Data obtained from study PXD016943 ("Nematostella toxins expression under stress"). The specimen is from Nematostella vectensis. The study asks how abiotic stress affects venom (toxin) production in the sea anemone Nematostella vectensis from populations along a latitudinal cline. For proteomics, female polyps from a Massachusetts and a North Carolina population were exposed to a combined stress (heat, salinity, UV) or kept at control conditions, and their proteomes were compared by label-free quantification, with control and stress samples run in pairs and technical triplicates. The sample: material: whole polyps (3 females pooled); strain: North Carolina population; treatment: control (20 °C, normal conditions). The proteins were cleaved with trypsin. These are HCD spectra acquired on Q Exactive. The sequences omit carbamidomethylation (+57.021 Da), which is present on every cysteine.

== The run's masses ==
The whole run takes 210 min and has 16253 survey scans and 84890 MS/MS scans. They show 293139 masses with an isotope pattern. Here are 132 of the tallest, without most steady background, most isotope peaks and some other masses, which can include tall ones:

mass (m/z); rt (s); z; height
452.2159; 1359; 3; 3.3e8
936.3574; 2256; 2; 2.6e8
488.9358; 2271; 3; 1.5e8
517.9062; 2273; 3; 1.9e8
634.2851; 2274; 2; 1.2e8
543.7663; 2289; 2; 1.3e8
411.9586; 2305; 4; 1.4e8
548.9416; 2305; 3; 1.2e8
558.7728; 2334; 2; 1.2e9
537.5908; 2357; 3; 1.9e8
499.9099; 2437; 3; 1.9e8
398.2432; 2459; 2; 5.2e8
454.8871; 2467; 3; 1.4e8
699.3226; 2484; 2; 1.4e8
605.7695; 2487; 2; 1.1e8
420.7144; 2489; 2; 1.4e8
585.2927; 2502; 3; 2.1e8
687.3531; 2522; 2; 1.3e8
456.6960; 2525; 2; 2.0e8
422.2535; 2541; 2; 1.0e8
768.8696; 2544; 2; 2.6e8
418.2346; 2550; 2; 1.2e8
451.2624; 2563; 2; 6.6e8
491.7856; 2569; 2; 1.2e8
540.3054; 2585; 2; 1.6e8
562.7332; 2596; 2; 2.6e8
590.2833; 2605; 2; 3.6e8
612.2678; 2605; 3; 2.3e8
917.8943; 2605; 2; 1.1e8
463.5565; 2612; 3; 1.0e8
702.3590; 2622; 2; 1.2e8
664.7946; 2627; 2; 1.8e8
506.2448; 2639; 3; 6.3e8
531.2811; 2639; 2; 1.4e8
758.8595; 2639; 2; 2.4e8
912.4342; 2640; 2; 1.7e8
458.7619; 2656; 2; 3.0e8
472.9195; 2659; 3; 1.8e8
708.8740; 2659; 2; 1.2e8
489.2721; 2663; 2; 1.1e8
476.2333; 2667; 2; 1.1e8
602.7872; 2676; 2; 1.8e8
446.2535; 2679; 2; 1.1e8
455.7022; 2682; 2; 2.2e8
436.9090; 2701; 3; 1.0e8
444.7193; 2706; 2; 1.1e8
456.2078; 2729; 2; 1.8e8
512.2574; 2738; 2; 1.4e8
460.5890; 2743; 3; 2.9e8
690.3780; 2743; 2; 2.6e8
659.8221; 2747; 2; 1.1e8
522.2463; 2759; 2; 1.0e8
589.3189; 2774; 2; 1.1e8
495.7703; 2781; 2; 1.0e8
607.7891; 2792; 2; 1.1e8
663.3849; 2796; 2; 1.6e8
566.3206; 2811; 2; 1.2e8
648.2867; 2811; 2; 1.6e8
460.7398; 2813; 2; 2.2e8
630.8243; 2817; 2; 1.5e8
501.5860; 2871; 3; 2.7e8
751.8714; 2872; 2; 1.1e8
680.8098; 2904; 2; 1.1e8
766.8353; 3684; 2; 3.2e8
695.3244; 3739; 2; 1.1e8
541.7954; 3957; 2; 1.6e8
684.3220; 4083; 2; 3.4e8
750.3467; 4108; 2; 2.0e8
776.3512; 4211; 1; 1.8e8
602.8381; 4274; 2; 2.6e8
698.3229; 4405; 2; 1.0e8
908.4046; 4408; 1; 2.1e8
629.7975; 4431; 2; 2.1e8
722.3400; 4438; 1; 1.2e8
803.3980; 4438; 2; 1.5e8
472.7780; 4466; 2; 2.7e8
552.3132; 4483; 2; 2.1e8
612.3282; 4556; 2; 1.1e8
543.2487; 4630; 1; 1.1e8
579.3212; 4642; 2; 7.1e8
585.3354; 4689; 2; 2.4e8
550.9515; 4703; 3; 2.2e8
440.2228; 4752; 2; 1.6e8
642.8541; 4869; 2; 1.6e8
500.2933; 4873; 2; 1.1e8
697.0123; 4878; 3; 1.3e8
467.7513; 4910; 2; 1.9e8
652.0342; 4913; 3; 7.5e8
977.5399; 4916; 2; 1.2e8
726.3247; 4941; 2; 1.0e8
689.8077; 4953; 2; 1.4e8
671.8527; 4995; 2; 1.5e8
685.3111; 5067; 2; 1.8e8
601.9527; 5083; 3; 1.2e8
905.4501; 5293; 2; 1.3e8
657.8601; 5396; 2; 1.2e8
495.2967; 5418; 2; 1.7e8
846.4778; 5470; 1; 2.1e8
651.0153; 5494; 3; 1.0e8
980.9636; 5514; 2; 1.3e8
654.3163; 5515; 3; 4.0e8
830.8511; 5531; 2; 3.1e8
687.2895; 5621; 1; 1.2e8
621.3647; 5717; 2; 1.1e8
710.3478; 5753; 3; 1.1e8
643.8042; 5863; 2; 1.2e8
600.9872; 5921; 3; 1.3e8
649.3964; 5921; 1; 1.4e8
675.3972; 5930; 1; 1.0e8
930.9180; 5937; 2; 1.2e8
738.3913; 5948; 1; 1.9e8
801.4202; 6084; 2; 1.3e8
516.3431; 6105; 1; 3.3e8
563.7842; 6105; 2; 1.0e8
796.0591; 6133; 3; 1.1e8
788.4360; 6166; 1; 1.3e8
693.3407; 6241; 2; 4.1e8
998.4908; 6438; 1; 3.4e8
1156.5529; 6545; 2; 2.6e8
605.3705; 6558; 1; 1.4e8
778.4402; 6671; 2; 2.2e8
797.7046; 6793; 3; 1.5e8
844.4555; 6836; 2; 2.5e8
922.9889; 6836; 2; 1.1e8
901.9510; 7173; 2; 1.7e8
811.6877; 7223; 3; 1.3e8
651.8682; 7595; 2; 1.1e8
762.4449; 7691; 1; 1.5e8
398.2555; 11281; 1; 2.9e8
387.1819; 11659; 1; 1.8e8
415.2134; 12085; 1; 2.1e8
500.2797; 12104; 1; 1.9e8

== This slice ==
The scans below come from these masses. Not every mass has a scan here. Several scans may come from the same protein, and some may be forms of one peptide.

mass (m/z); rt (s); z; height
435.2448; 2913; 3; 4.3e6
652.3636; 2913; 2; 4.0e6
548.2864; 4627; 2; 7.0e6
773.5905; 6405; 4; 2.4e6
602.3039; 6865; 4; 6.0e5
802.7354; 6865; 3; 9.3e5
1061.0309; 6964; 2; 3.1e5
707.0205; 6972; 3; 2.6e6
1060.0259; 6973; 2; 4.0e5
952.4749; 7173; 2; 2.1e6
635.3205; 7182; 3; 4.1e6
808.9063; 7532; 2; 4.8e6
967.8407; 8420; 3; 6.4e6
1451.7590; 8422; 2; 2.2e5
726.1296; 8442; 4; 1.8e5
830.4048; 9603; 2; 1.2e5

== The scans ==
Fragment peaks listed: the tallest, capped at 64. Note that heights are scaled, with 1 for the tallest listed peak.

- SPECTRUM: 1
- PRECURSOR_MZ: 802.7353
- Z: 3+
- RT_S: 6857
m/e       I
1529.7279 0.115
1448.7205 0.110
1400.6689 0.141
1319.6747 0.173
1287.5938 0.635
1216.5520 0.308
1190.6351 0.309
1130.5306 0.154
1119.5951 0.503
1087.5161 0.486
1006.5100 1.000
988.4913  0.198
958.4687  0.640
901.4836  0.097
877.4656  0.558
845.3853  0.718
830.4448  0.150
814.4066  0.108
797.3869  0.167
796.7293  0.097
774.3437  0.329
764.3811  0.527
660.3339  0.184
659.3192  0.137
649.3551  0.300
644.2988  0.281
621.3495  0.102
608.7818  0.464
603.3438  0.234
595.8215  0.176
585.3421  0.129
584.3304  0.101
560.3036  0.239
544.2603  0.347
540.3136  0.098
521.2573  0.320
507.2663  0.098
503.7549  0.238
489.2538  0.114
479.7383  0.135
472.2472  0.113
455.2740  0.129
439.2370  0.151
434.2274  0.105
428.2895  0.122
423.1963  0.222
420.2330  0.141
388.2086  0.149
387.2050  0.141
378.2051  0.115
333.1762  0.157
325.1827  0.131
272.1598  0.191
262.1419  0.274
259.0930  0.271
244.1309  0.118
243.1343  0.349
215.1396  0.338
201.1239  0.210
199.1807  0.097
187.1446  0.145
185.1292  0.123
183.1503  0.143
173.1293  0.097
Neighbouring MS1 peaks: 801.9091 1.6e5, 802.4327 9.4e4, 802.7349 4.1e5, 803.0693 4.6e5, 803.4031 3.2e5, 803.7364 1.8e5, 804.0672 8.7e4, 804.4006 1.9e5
Assigned peaks: 185.1292 (internal AL), 215.1396 (internal EL-CO), 243.1343 (internal EL), 244.1309 (y2-H2O), 259.0930 (internal EE), 262.1419 (y2), 325.1827 (y6++), 333.1762 (y3), 423.1963 (b7++), 434.2274 (y4), 439.2370 (y8++), 479.7383 (b8++), 503.7549 (y9++), 521.2573 (y5), 544.2603 (b9++), 560.3036 (y10++), 595.8215 (y11++), 608.7818 (b10++), 644.2988 (b11++), 649.3551 (y6), 659.3192 (b5), 660.3339 (y12++), 764.3811 (y7), 774.3437 (b6), 796.7293 (prec-H2O+++), 845.3853 (b7), 877.4656 (y8), 958.4687 (b8), 988.4913 (y9-H2O), 1006.5100 (y9), 1087.5161 (b9), 1119.5951 (y10), 1130.5306 (b20++), 1190.6351 (y11), 1216.5520 (b10), 1287.5938 (b11), 1319.6747 (y12), 1400.6689 (b12), 1448.7205 (y13), 1529.7279 (b13)
Candidate: MRELEDALEEAIELDKSTADK - 99%
Source protein: Tropomyosin (NEMVEDRAFT_v1g210012, A7SC63)

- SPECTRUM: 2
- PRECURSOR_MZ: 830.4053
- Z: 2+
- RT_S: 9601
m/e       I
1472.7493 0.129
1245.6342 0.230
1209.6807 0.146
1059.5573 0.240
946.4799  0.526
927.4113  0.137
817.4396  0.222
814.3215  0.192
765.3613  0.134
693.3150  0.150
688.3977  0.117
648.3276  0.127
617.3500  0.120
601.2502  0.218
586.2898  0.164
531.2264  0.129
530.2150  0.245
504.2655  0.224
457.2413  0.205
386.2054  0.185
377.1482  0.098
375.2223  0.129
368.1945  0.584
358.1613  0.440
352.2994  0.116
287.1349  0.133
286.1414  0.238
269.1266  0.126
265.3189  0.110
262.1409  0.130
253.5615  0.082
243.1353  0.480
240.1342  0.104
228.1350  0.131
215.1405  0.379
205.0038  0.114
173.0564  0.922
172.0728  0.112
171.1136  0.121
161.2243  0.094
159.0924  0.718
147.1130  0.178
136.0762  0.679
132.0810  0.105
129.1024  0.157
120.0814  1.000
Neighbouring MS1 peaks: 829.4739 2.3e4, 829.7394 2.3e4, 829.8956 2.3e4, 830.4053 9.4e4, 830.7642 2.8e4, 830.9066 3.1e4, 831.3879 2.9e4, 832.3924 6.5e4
Assigned peaks: 129.1024 (y1-H2O), 147.1130 (y1), 173.0564 (b1), 262.1409 (y2), 286.1414 (b2), 358.1613 (internal LED), 375.2223 (y3), 504.2655 (y4), 530.2150 (b4), 601.2502 (b5), 617.3500 (y5), 688.3977 (y6), 817.4396 (y7), 946.4799 (y8), 1059.5573 (y9), 1245.6342 (y11)
Candidate: (+43.01)-ELEDALEEAIELDK - 90%
Source protein: Tropomyosin (NEMVEDRAFT_v1g210012, A7SC63)

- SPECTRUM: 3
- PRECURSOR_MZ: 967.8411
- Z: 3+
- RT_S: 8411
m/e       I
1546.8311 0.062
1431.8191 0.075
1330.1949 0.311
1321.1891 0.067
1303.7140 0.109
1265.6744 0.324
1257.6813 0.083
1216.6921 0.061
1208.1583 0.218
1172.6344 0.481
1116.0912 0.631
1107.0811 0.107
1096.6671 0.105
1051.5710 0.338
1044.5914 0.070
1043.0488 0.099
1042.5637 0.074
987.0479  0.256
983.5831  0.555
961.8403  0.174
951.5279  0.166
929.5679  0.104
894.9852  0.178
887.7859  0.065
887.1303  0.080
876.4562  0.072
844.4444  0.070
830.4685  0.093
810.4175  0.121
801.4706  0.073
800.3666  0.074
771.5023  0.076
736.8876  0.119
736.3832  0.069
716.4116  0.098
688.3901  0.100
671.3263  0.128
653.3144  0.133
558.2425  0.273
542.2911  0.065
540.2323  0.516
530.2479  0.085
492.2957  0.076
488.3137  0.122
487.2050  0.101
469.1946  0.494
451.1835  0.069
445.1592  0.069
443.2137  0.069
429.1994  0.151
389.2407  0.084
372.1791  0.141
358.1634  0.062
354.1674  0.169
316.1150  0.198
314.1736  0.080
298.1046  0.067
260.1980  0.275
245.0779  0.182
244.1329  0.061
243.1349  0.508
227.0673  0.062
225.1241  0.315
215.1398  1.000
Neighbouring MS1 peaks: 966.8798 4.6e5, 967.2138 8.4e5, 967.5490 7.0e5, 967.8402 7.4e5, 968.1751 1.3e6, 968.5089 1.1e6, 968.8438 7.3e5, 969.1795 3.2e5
Assigned peaks: 215.1398 (a2), 225.1241 (b2-H2O), 227.0673 (internal ED-H2O), 243.1349 (b2), 245.0779 (internal ED), 260.1980 (y2), 298.1046 (internal EDA-H2O), 314.1736 (internal ALE), 316.1150 (internal EDA), 354.1674 (b3-H2O), 358.1634 (internal LED), 372.1791 (b3), 389.2407 (y3), 429.1994 (internal LEDA), 443.2137 (internal ALEE), 469.1946 (b4-H2O), 487.2050 (b4), 488.3137 (y4), 530.2479 (a5), 540.2323 (b5-H2O), 558.2425 (b5), 653.3144 (b6-H2O), 671.3263 (b6), 688.3901 (y6), 716.4116 (y13++), 800.3666 (b7), 801.4706 (y7), 830.4685 (y15++), 887.1303 (y24+++), 894.9852 (y16++), 929.5679 (y8), 951.5279 (y17++), 961.8403 (prec-H2O+++), 987.0479 (y18++), 1042.5637 (y19-H2O++), 1043.0488 (y19-NH3++), 1044.5914 (y9), 1051.5710 (y19++), 1107.0811 (y20-H2O++), 1116.0912 (y20++), 1172.6344 (y21++), 1208.1583 (y22++), 1216.6921 (y11), 1265.6744 (y23++), 1303.7140 (y12), 1321.1891 (y24-H2O++), 1330.1949 (y24++), 1431.8191 (y13), 1546.8311 (y14)
Candidate: ELEDALEEAIELDKSTADKLAEVELK - 99%
Source protein: Tropomyosin (NEMVEDRAFT_v1g210012, A7SC63)

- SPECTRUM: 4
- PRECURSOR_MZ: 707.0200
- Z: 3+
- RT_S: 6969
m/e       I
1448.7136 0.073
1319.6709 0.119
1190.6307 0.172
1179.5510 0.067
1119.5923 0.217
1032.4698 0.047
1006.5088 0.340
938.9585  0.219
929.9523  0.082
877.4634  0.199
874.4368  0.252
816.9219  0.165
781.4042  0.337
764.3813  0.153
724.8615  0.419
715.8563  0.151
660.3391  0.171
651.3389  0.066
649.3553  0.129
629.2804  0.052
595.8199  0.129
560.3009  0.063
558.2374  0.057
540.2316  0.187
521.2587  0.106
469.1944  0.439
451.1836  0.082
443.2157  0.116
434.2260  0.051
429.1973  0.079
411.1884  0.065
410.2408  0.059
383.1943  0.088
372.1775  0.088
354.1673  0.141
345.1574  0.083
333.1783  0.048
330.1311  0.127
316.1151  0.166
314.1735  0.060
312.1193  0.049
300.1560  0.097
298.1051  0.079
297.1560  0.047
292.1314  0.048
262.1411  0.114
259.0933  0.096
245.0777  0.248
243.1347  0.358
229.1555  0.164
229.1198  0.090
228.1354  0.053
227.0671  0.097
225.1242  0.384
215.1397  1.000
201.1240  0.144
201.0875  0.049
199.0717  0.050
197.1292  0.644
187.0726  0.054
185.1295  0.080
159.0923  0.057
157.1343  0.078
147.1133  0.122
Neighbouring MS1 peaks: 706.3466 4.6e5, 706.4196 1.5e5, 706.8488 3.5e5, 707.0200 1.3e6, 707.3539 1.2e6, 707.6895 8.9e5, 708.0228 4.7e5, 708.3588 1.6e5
Relative to scan 1, this peptide measures about 287.15 Da lighter. The peaks in common include that scan's y9, y10, y10++, y11, y11++, y12, y12++ and y13. Shifted by that mass: scan 1's b5 to 372.1775 (b3 here), b7 to 558.2374 (b5 here).
Assigned peaks: 147.1133 (y1), 157.1343 (internal AL-CO), 185.1295 (internal AL), 187.0726 (internal DA), 201.0875 (internal EA), 201.1240 (internal LD-CO), 215.1397 (a2), 225.1242 (b2-H2O), 227.0671 (internal ED-H2O), 229.1198 (internal LD), 243.1347 (b2), 245.0777 (internal ED), 259.0933 (internal EE), 262.1411 (y2), 298.1051 (internal EDA-H2O), 300.1560 (internal DAL), 312.1193 (internal EEA-H2O), 314.1735 (internal ALE), 316.1151 (internal EDA), 330.1311 (internal EEA), 333.1783 (y3), 354.1673 (b3-H2O), 372.1775 (b3), 429.1973 (internal LEDA), 434.2260 (y4), 443.2157 (internal ALEE), 469.1944 (b4-H2O), 521.2587 (y5), 540.2316 (b5-H2O), 558.2374 (b5), 560.3009 (y10++), 595.8199 (y11++), 649.3553 (y6), 651.3389 (y12-H2O++), 660.3391 (y12++), 715.8563 (y13-H2O++), 724.8615 (y13++), 764.3813 (y7), 781.4042 (y14++), 816.9219 (y15++), 874.4368 (y16++), 877.4634 (y8), 929.9523 (y17-H2O++), 938.9585 (y17++), 1006.5088 (y9), 1119.5923 (y10), 1190.6307 (y11), 1319.6709 (y12), 1448.7136 (y13)
Candidate: ELEDALEEAIELDKSTADK - 99%
Source protein: Tropomyosin (NEMVEDRAFT_v1g210012, A7SC63)

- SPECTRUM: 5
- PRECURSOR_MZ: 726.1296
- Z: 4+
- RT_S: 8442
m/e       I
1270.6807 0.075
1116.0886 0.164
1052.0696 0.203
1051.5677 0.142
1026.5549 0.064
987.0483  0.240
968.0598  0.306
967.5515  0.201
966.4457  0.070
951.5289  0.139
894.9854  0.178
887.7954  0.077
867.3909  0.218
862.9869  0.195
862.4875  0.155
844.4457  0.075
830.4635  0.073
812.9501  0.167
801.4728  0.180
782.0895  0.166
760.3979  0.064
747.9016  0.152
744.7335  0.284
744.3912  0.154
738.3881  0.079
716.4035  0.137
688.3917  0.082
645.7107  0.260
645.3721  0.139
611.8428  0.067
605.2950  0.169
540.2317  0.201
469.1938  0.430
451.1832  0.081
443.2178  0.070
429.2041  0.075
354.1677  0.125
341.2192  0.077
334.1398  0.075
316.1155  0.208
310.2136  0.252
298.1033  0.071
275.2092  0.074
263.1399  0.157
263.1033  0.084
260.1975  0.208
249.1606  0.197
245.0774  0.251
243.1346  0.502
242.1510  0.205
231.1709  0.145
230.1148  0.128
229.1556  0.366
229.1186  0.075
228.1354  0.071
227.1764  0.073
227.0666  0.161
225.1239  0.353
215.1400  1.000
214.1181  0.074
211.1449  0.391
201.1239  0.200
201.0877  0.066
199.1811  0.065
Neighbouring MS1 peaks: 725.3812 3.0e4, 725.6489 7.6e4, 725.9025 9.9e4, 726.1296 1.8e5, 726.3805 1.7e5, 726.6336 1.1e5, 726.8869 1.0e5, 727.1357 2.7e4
The same neutral mass as scan 3, in a different charge state. Recurring here: scan 3's y7, y13++, y15++, y16++, y17++, y18++, y19++ and y20++.
Assigned peaks: 215.1400 (a2), 225.1239 (b2-H2O), 243.1346 (b2), 260.1975 (y2), 298.1033 (internal EDA-H2O), 316.1155 (internal EDA), 354.1677 (b3-H2O), 443.2178 (internal ALEE), 469.1938 (b4-H2O), 540.2317 (b5-H2O), 688.3917 (y6), 716.4035 (y13++), 744.3912 (y20+++), 782.0895 (y21+++), 801.4728 (y7), 830.4635 (y15++), 894.9854 (y16++), 951.5289 (y17++), 987.0483 (y18++), 1051.5677 (y19++), 1052.0696 (y19++ M+1), 1116.0886 (y20++)
Candidate: ELEDALEEAIELDKSTADKLAEVELK - 90%
Source protein: Tropomyosin (NEMVEDRAFT_v1g210012, A7SC63)

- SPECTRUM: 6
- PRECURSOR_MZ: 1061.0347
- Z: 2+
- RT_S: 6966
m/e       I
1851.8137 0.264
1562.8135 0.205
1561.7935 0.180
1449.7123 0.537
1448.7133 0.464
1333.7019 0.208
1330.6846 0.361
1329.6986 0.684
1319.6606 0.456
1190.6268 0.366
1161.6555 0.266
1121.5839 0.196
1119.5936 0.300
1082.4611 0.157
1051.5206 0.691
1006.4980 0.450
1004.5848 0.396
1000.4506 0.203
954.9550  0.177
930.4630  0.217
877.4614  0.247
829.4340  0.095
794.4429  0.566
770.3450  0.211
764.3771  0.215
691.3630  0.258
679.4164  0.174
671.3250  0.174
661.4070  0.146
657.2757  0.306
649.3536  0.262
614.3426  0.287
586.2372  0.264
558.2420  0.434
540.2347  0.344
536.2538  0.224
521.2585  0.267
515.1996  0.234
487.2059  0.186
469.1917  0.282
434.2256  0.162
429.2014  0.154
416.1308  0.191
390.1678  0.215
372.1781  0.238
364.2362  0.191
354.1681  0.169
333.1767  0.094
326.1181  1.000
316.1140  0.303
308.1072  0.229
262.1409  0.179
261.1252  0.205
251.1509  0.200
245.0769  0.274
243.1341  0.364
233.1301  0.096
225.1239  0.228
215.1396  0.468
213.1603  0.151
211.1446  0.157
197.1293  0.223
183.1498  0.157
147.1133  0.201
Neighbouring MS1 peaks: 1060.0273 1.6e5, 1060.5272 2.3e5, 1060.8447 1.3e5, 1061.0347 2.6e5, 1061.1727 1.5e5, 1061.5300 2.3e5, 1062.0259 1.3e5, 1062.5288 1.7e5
Assigned peaks: 147.1133 (y1), 215.1396 (a2), 225.1239 (b2-H2O), 243.1341 (b2), 245.0769 (internal ED), 262.1409 (y2), 316.1140 (internal EDA), 333.1767 (y3), 354.1681 (b3-H2O), 372.1781 (b3), 429.2014 (internal LEDA), 434.2256 (y4), 469.1917 (b4-H2O), 487.2059 (b4), 521.2585 (y5), 540.2347 (b5-H2O), 558.2420 (b5), 649.3536 (y6), 671.3250 (b6), 764.3771 (y7), 877.4614 (y8), 1000.4506 (b9), 1006.4980 (y9), 1051.5206 (prec-NH3++), 1119.5936 (y10), 1190.6268 (y11), 1319.6606 (y12), 1448.7133 (y13), 1449.7123 (y13 M+1), 1561.7935 (y14)
Candidate: ELEDALEEAIELDKSTADK isolated at M+2 - 99%
Source protein: Tropomyosin (NEMVEDRAFT_v1g210012, A7SC63)

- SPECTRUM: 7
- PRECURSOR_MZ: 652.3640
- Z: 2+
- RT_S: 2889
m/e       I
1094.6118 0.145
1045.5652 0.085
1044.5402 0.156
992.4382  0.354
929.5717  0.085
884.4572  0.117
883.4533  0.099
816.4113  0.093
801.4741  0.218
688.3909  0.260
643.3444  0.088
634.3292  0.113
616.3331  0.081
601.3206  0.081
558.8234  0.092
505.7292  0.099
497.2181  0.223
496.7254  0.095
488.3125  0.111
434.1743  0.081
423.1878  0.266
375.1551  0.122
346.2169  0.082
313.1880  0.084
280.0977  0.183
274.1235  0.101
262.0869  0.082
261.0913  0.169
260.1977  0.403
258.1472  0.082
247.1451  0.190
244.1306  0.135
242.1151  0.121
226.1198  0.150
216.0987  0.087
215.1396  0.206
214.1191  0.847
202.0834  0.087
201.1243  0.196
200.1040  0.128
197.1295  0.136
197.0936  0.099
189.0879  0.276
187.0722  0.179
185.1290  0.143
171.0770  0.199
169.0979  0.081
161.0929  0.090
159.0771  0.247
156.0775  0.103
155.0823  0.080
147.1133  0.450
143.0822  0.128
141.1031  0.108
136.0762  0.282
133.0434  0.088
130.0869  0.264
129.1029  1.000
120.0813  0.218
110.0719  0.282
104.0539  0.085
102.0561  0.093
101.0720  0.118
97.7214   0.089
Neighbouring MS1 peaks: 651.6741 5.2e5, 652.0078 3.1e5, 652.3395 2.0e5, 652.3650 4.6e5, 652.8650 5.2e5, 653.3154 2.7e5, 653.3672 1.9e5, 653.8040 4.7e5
Compared with scan 5, the neutral mass is about 1597.78 Da lighter. Recurring here: scan 5's y2, y6 and y7.
Assigned peaks: 102.0561 (immonium E), 129.1029 (y1-H2O), 130.0869 (y1-NH3), 147.1133 (y1), 161.0929 (a2), 171.0770 (b2-H2O), 189.0879 (b2), 242.1151 (b3-H2O), 260.1977 (y2), 375.1551 (b4), 488.3125 (y4), 616.3331 (b6), 688.3909 (y6), 801.4741 (y7), 816.4113 (b8), 929.5717 (y8)
Candidate: STADKLAEVELK - 99%
Source protein: Tropomyosin (NEMVEDRAFT_v1g210012, A7SC63)

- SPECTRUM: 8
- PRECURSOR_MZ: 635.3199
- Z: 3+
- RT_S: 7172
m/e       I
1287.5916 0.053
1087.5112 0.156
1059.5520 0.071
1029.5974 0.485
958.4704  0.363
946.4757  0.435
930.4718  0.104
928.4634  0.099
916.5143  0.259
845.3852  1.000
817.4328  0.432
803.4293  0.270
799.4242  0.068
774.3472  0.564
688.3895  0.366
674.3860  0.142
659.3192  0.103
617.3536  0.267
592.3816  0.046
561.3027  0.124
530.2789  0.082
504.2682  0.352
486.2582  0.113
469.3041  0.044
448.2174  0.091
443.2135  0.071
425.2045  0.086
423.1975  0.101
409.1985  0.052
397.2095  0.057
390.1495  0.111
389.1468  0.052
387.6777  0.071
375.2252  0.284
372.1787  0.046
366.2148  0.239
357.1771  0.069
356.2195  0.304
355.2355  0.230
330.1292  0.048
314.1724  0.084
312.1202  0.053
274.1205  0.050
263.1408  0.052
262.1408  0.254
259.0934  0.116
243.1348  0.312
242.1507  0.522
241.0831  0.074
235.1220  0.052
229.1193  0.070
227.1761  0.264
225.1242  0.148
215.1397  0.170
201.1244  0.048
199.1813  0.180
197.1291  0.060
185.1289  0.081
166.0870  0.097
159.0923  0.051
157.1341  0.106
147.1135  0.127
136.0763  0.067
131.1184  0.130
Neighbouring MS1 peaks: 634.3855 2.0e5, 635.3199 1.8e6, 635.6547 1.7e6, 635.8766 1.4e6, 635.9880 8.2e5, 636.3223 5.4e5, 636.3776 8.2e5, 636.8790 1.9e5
Relative to scan 1, the neutral mass is about 502.25 Da lighter. Recurring here: that scan's b5, b6, b7, b7++, b8, b9, b11 and y2. Shifted by that mass: scan 1's y6 to 147.1135 (y1 here), y8 to 375.2252 (y3 here), y9 to 504.2682 (y4 here), y10 to 617.3536 (y5 here), y11 to 688.3895 (y6 here).
Assigned peaks: 147.1135 (y1), 157.1341 (internal AL-CO), 185.1289 (internal AL), 201.1244 (internal LD-CO), 215.1397 (internal EL-CO), 225.1242 (internal EL-H2O), 229.1193 (internal LD), 241.0831 (internal EE-H2O), 243.1348 (internal EL), 259.0934 (internal EE), 262.1408 (y2), 312.1202 (internal EEA-H2O), 314.1724 (internal ALE), 330.1292 (internal EEA), 356.2195 (internal IEL), 372.1787 (internal ELE), 375.2252 (y3), 387.6777 (b6++), 423.1975 (b7++), 443.2135 (internal ALEE), 486.2582 (y4-H2O), 504.2682 (y4), 530.2789 (b4), 617.3536 (y5), 659.3192 (b5), 688.3895 (y6), 774.3472 (b6), 799.4242 (y7-H2O), 817.4328 (y7), 845.3852 (b7), 928.4634 (y8-H2O), 930.4718 (a8), 946.4757 (y8), 958.4704 (b8), 1059.5520 (y9), 1087.5112 (b9), 1287.5916 (b11)
Candidate: MRELEDALEEAIELDK - 99%
Source protein: Tropomyosin (NEMVEDRAFT_v1g210012, A7SC63)

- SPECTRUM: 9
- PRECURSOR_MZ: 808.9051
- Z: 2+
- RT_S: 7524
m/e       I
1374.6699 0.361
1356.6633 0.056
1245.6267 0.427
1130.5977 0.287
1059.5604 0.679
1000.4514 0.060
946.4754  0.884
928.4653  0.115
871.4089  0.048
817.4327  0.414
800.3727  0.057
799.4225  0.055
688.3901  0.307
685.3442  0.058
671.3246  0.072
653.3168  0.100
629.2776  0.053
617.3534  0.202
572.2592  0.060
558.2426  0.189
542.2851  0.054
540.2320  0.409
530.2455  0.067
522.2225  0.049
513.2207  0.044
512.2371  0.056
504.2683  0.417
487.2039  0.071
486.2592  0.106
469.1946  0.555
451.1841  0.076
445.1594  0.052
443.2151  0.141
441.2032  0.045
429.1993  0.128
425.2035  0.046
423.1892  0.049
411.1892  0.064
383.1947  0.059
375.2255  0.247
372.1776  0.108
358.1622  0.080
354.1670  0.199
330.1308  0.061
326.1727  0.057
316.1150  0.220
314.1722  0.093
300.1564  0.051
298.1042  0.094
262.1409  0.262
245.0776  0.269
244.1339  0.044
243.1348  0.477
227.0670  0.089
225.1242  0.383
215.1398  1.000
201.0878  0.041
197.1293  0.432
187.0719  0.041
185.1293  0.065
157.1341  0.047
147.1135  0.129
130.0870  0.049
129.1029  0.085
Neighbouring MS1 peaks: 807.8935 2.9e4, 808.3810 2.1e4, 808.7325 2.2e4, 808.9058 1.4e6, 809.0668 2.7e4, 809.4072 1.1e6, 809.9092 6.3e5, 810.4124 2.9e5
Relative to scan 2, this peptide measures about 43.00 Da lighter. Shared peaks include that scan's y3, y4, y5, y6, y7, y8, y9 and y11. Moved by the same mass: scan 2's b2 to 243.1348, b4 to 487.2039, b5 to 558.2426.
Assigned peaks: 129.1029 (y1-H2O), 130.0870 (y1-NH3), 147.1135 (y1), 157.1341 (internal AL-CO), 185.1293 (internal AL), 187.0719 (internal DA), 201.0878 (internal EA), 215.1398 (a2), 225.1242 (b2-H2O), 227.0670 (internal ED-H2O), 243.1348 (b2), 245.0776 (internal ED), 262.1409 (y2), 298.1042 (internal EDA-H2O), 300.1564 (internal DAL), 314.1722 (internal ALE), 316.1150 (internal EDA), 330.1308 (internal EEA), 354.1670 (b3-H2O), 358.1622 (internal LED), 372.1776 (b3), 375.2255 (y3), 429.1993 (internal LEDA), 443.2151 (internal ALEE), 469.1946 (b4-H2O), 486.2592 (y4-H2O), 487.2039 (b4), 504.2683 (y4), 530.2455 (a5), 540.2320 (b5-H2O), 558.2426 (b5), 617.3534 (y5), 653.3168 (b6-H2O), 671.3246 (b6), 688.3901 (y6), 799.4225 (y7-H2O), 800.3727 (b7), 817.4327 (y7), 928.4653 (y8-H2O), 946.4754 (y8), 1000.4514 (b9), 1059.5604 (y9), 1130.5977 (y10), 1245.6267 (y11), 1356.6633 (y12-H2O), 1374.6699 (y12)
Candidate: ELEDALEEAIELDK - 99%
Source protein: Tropomyosin (NEMVEDRAFT_v1g210012, A7SC63)

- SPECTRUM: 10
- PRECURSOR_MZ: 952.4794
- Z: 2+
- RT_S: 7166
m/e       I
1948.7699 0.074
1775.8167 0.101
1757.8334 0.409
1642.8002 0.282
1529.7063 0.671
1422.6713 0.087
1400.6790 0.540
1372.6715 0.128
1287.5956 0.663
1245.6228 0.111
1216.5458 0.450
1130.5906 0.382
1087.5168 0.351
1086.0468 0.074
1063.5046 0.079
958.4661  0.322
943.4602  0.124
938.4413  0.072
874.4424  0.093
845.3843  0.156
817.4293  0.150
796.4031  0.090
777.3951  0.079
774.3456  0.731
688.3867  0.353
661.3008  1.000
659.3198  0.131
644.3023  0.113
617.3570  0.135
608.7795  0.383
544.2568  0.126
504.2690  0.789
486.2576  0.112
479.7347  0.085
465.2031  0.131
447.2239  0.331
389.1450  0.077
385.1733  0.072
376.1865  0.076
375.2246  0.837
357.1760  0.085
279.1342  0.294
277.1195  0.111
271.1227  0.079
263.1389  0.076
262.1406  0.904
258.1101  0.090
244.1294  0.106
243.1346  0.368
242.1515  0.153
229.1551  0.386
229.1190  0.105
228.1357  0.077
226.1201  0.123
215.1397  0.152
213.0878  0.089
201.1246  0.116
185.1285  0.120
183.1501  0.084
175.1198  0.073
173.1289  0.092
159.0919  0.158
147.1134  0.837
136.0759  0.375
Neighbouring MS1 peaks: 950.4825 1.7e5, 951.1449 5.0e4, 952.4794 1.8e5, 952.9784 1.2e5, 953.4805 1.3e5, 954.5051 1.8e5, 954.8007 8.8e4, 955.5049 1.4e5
Same neutral mass as scan 8, at another charge and at about the same time. The peaks in common include scan 8's b11, y1, y2, y3, y4, y5, y6 and y7.
Assigned peaks: 147.1134 (y1), 185.1285 (internal AL), 201.1246 (internal LD-CO), 215.1397 (internal EL-CO), 229.1190 (internal LD), 243.1346 (internal EL), 244.1294 (y2-H2O), 262.1406 (y2), 271.1227 (b2-NH3), 375.2246 (y3), 479.7347 (b8++), 486.2576 (y4-H2O), 504.2690 (y4), 544.2568 (b9++), 608.7795 (b10++), 617.3570 (y5), 644.3023 (b11++), 659.3198 (b5), 688.3867 (y6), 774.3456 (b6), 817.4293 (y7), 845.3843 (b7), 943.4602 (prec-H2O++), 958.4661 (b8), 1087.5168 (b9), 1130.5906 (y10), 1216.5458 (b10), 1245.6228 (y11), 1287.5956 (b11), 1372.6715 (a12), 1400.6790 (b12), 1529.7063 (b13), 1642.8002 (b14), 1757.8334 (b15)
Candidate: MRELEDALEEAIELDK - 99%
Source protein: Tropomyosin (NEMVEDRAFT_v1g210012, A7SC63)

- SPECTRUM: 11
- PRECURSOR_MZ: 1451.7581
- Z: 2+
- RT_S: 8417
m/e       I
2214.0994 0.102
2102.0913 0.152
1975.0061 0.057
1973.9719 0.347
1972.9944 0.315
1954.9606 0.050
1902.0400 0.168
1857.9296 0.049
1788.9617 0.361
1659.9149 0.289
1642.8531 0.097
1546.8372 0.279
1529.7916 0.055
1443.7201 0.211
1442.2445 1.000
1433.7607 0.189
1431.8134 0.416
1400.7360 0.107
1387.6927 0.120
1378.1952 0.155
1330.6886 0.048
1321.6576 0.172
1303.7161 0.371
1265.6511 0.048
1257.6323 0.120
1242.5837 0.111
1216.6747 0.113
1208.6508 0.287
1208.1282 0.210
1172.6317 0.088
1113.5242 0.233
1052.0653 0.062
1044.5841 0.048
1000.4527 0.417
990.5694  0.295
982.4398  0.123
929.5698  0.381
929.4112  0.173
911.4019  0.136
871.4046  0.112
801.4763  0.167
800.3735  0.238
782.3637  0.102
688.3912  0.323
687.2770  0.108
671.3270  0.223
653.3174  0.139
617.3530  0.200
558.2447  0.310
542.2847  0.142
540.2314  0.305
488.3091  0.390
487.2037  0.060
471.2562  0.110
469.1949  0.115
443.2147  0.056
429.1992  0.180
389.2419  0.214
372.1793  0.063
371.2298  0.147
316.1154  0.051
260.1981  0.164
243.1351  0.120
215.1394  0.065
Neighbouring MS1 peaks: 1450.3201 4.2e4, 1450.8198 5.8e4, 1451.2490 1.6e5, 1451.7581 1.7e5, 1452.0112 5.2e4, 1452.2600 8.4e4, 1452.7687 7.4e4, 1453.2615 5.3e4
Assigned peaks: 215.1394 (a2), 243.1351 (b2), 260.1981 (y2), 316.1154 (internal EDA), 371.2298 (y3-H2O), 372.1793 (b3), 389.2419 (y3), 429.1992 (internal LEDA), 443.2147 (internal ALEE), 469.1949 (b4-H2O), 487.2037 (b4), 488.3091 (y4), 540.2314 (b5-H2O), 558.2447 (b5), 617.3530 (y5), 653.3174 (b6-H2O), 671.3270 (b6), 688.3912 (y6), 782.3637 (b7-H2O), 800.3735 (b7), 801.4763 (y7), 911.4019 (b8-H2O), 929.4112 (b8), 929.5698 (y8), 982.4398 (b9-H2O), 1000.4527 (b9), 1044.5841 (y9), 1113.5242 (b10), 1172.6317 (y21++), 1216.6747 (y11), 1242.5837 (b11), 1265.6511 (y23++), 1303.7161 (y12), 1321.6576 (b24++), 1378.1952 (b25++), 1431.8134 (y13), 1442.2445 (prec-H2O++), 1529.7916 (y14-NH3), 1546.8372 (y14), 1659.9149 (y15), 1788.9617 (y16), 1857.9296 (b17), 1902.0400 (y17), 2214.0994 (b20)
Candidate: ELEDALEEAIELDKSTADKLAEVELK isolated at M+1 - 99%
Source protein: Tropomyosin (NEMVEDRAFT_v1g210012, A7SC63)

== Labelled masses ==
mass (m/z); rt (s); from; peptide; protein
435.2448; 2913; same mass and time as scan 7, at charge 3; STADKLAEVELK; Tropomyosin (A7SC63)
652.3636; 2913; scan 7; STADKLAEVELK; Tropomyosin (A7SC63)
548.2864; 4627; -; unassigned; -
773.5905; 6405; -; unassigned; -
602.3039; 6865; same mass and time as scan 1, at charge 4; MRELEDALEEAIELDKSTADK; Tropomyosin (A7SC63)
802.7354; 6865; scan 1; MRELEDALEEAIELDKSTADK; Tropomyosin (A7SC63)
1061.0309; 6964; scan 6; ELEDALEEAIELDKSTADK isolated at M+2; Tropomyosin (A7SC63)
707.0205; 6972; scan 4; ELEDALEEAIELDKSTADK; Tropomyosin (A7SC63)
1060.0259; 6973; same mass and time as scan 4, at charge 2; ELEDALEEAIELDKSTADK; Tropomyosin (A7SC63)
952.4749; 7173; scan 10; MRELEDALEEAIELDK; Tropomyosin (A7SC63)
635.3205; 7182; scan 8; MRELEDALEEAIELDK; Tropomyosin (A7SC63)
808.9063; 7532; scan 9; ELEDALEEAIELDK; Tropomyosin (A7SC63)
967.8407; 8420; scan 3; ELEDALEEAIELDKSTADKLAEVELK; Tropomyosin (A7SC63)
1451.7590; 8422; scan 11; ELEDALEEAIELDKSTADKLAEVELK isolated at M+1; Tropomyosin (A7SC63)
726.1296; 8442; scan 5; ELEDALEEAIELDKSTADKLAEVELK; Tropomyosin (A7SC63)
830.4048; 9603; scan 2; (+43.01)-ELEDALEEAIELDK; Tropomyosin (A7SC63)

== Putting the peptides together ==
- Scans 1, 2, 3, 4, 5, 6, 7, 8, 9, 10 and 11: 6 peptides of Tropomyosin (NEMVEDRAFT_v1g210012, A7SC63). These scans cover residues 105-132 of its 281 residues.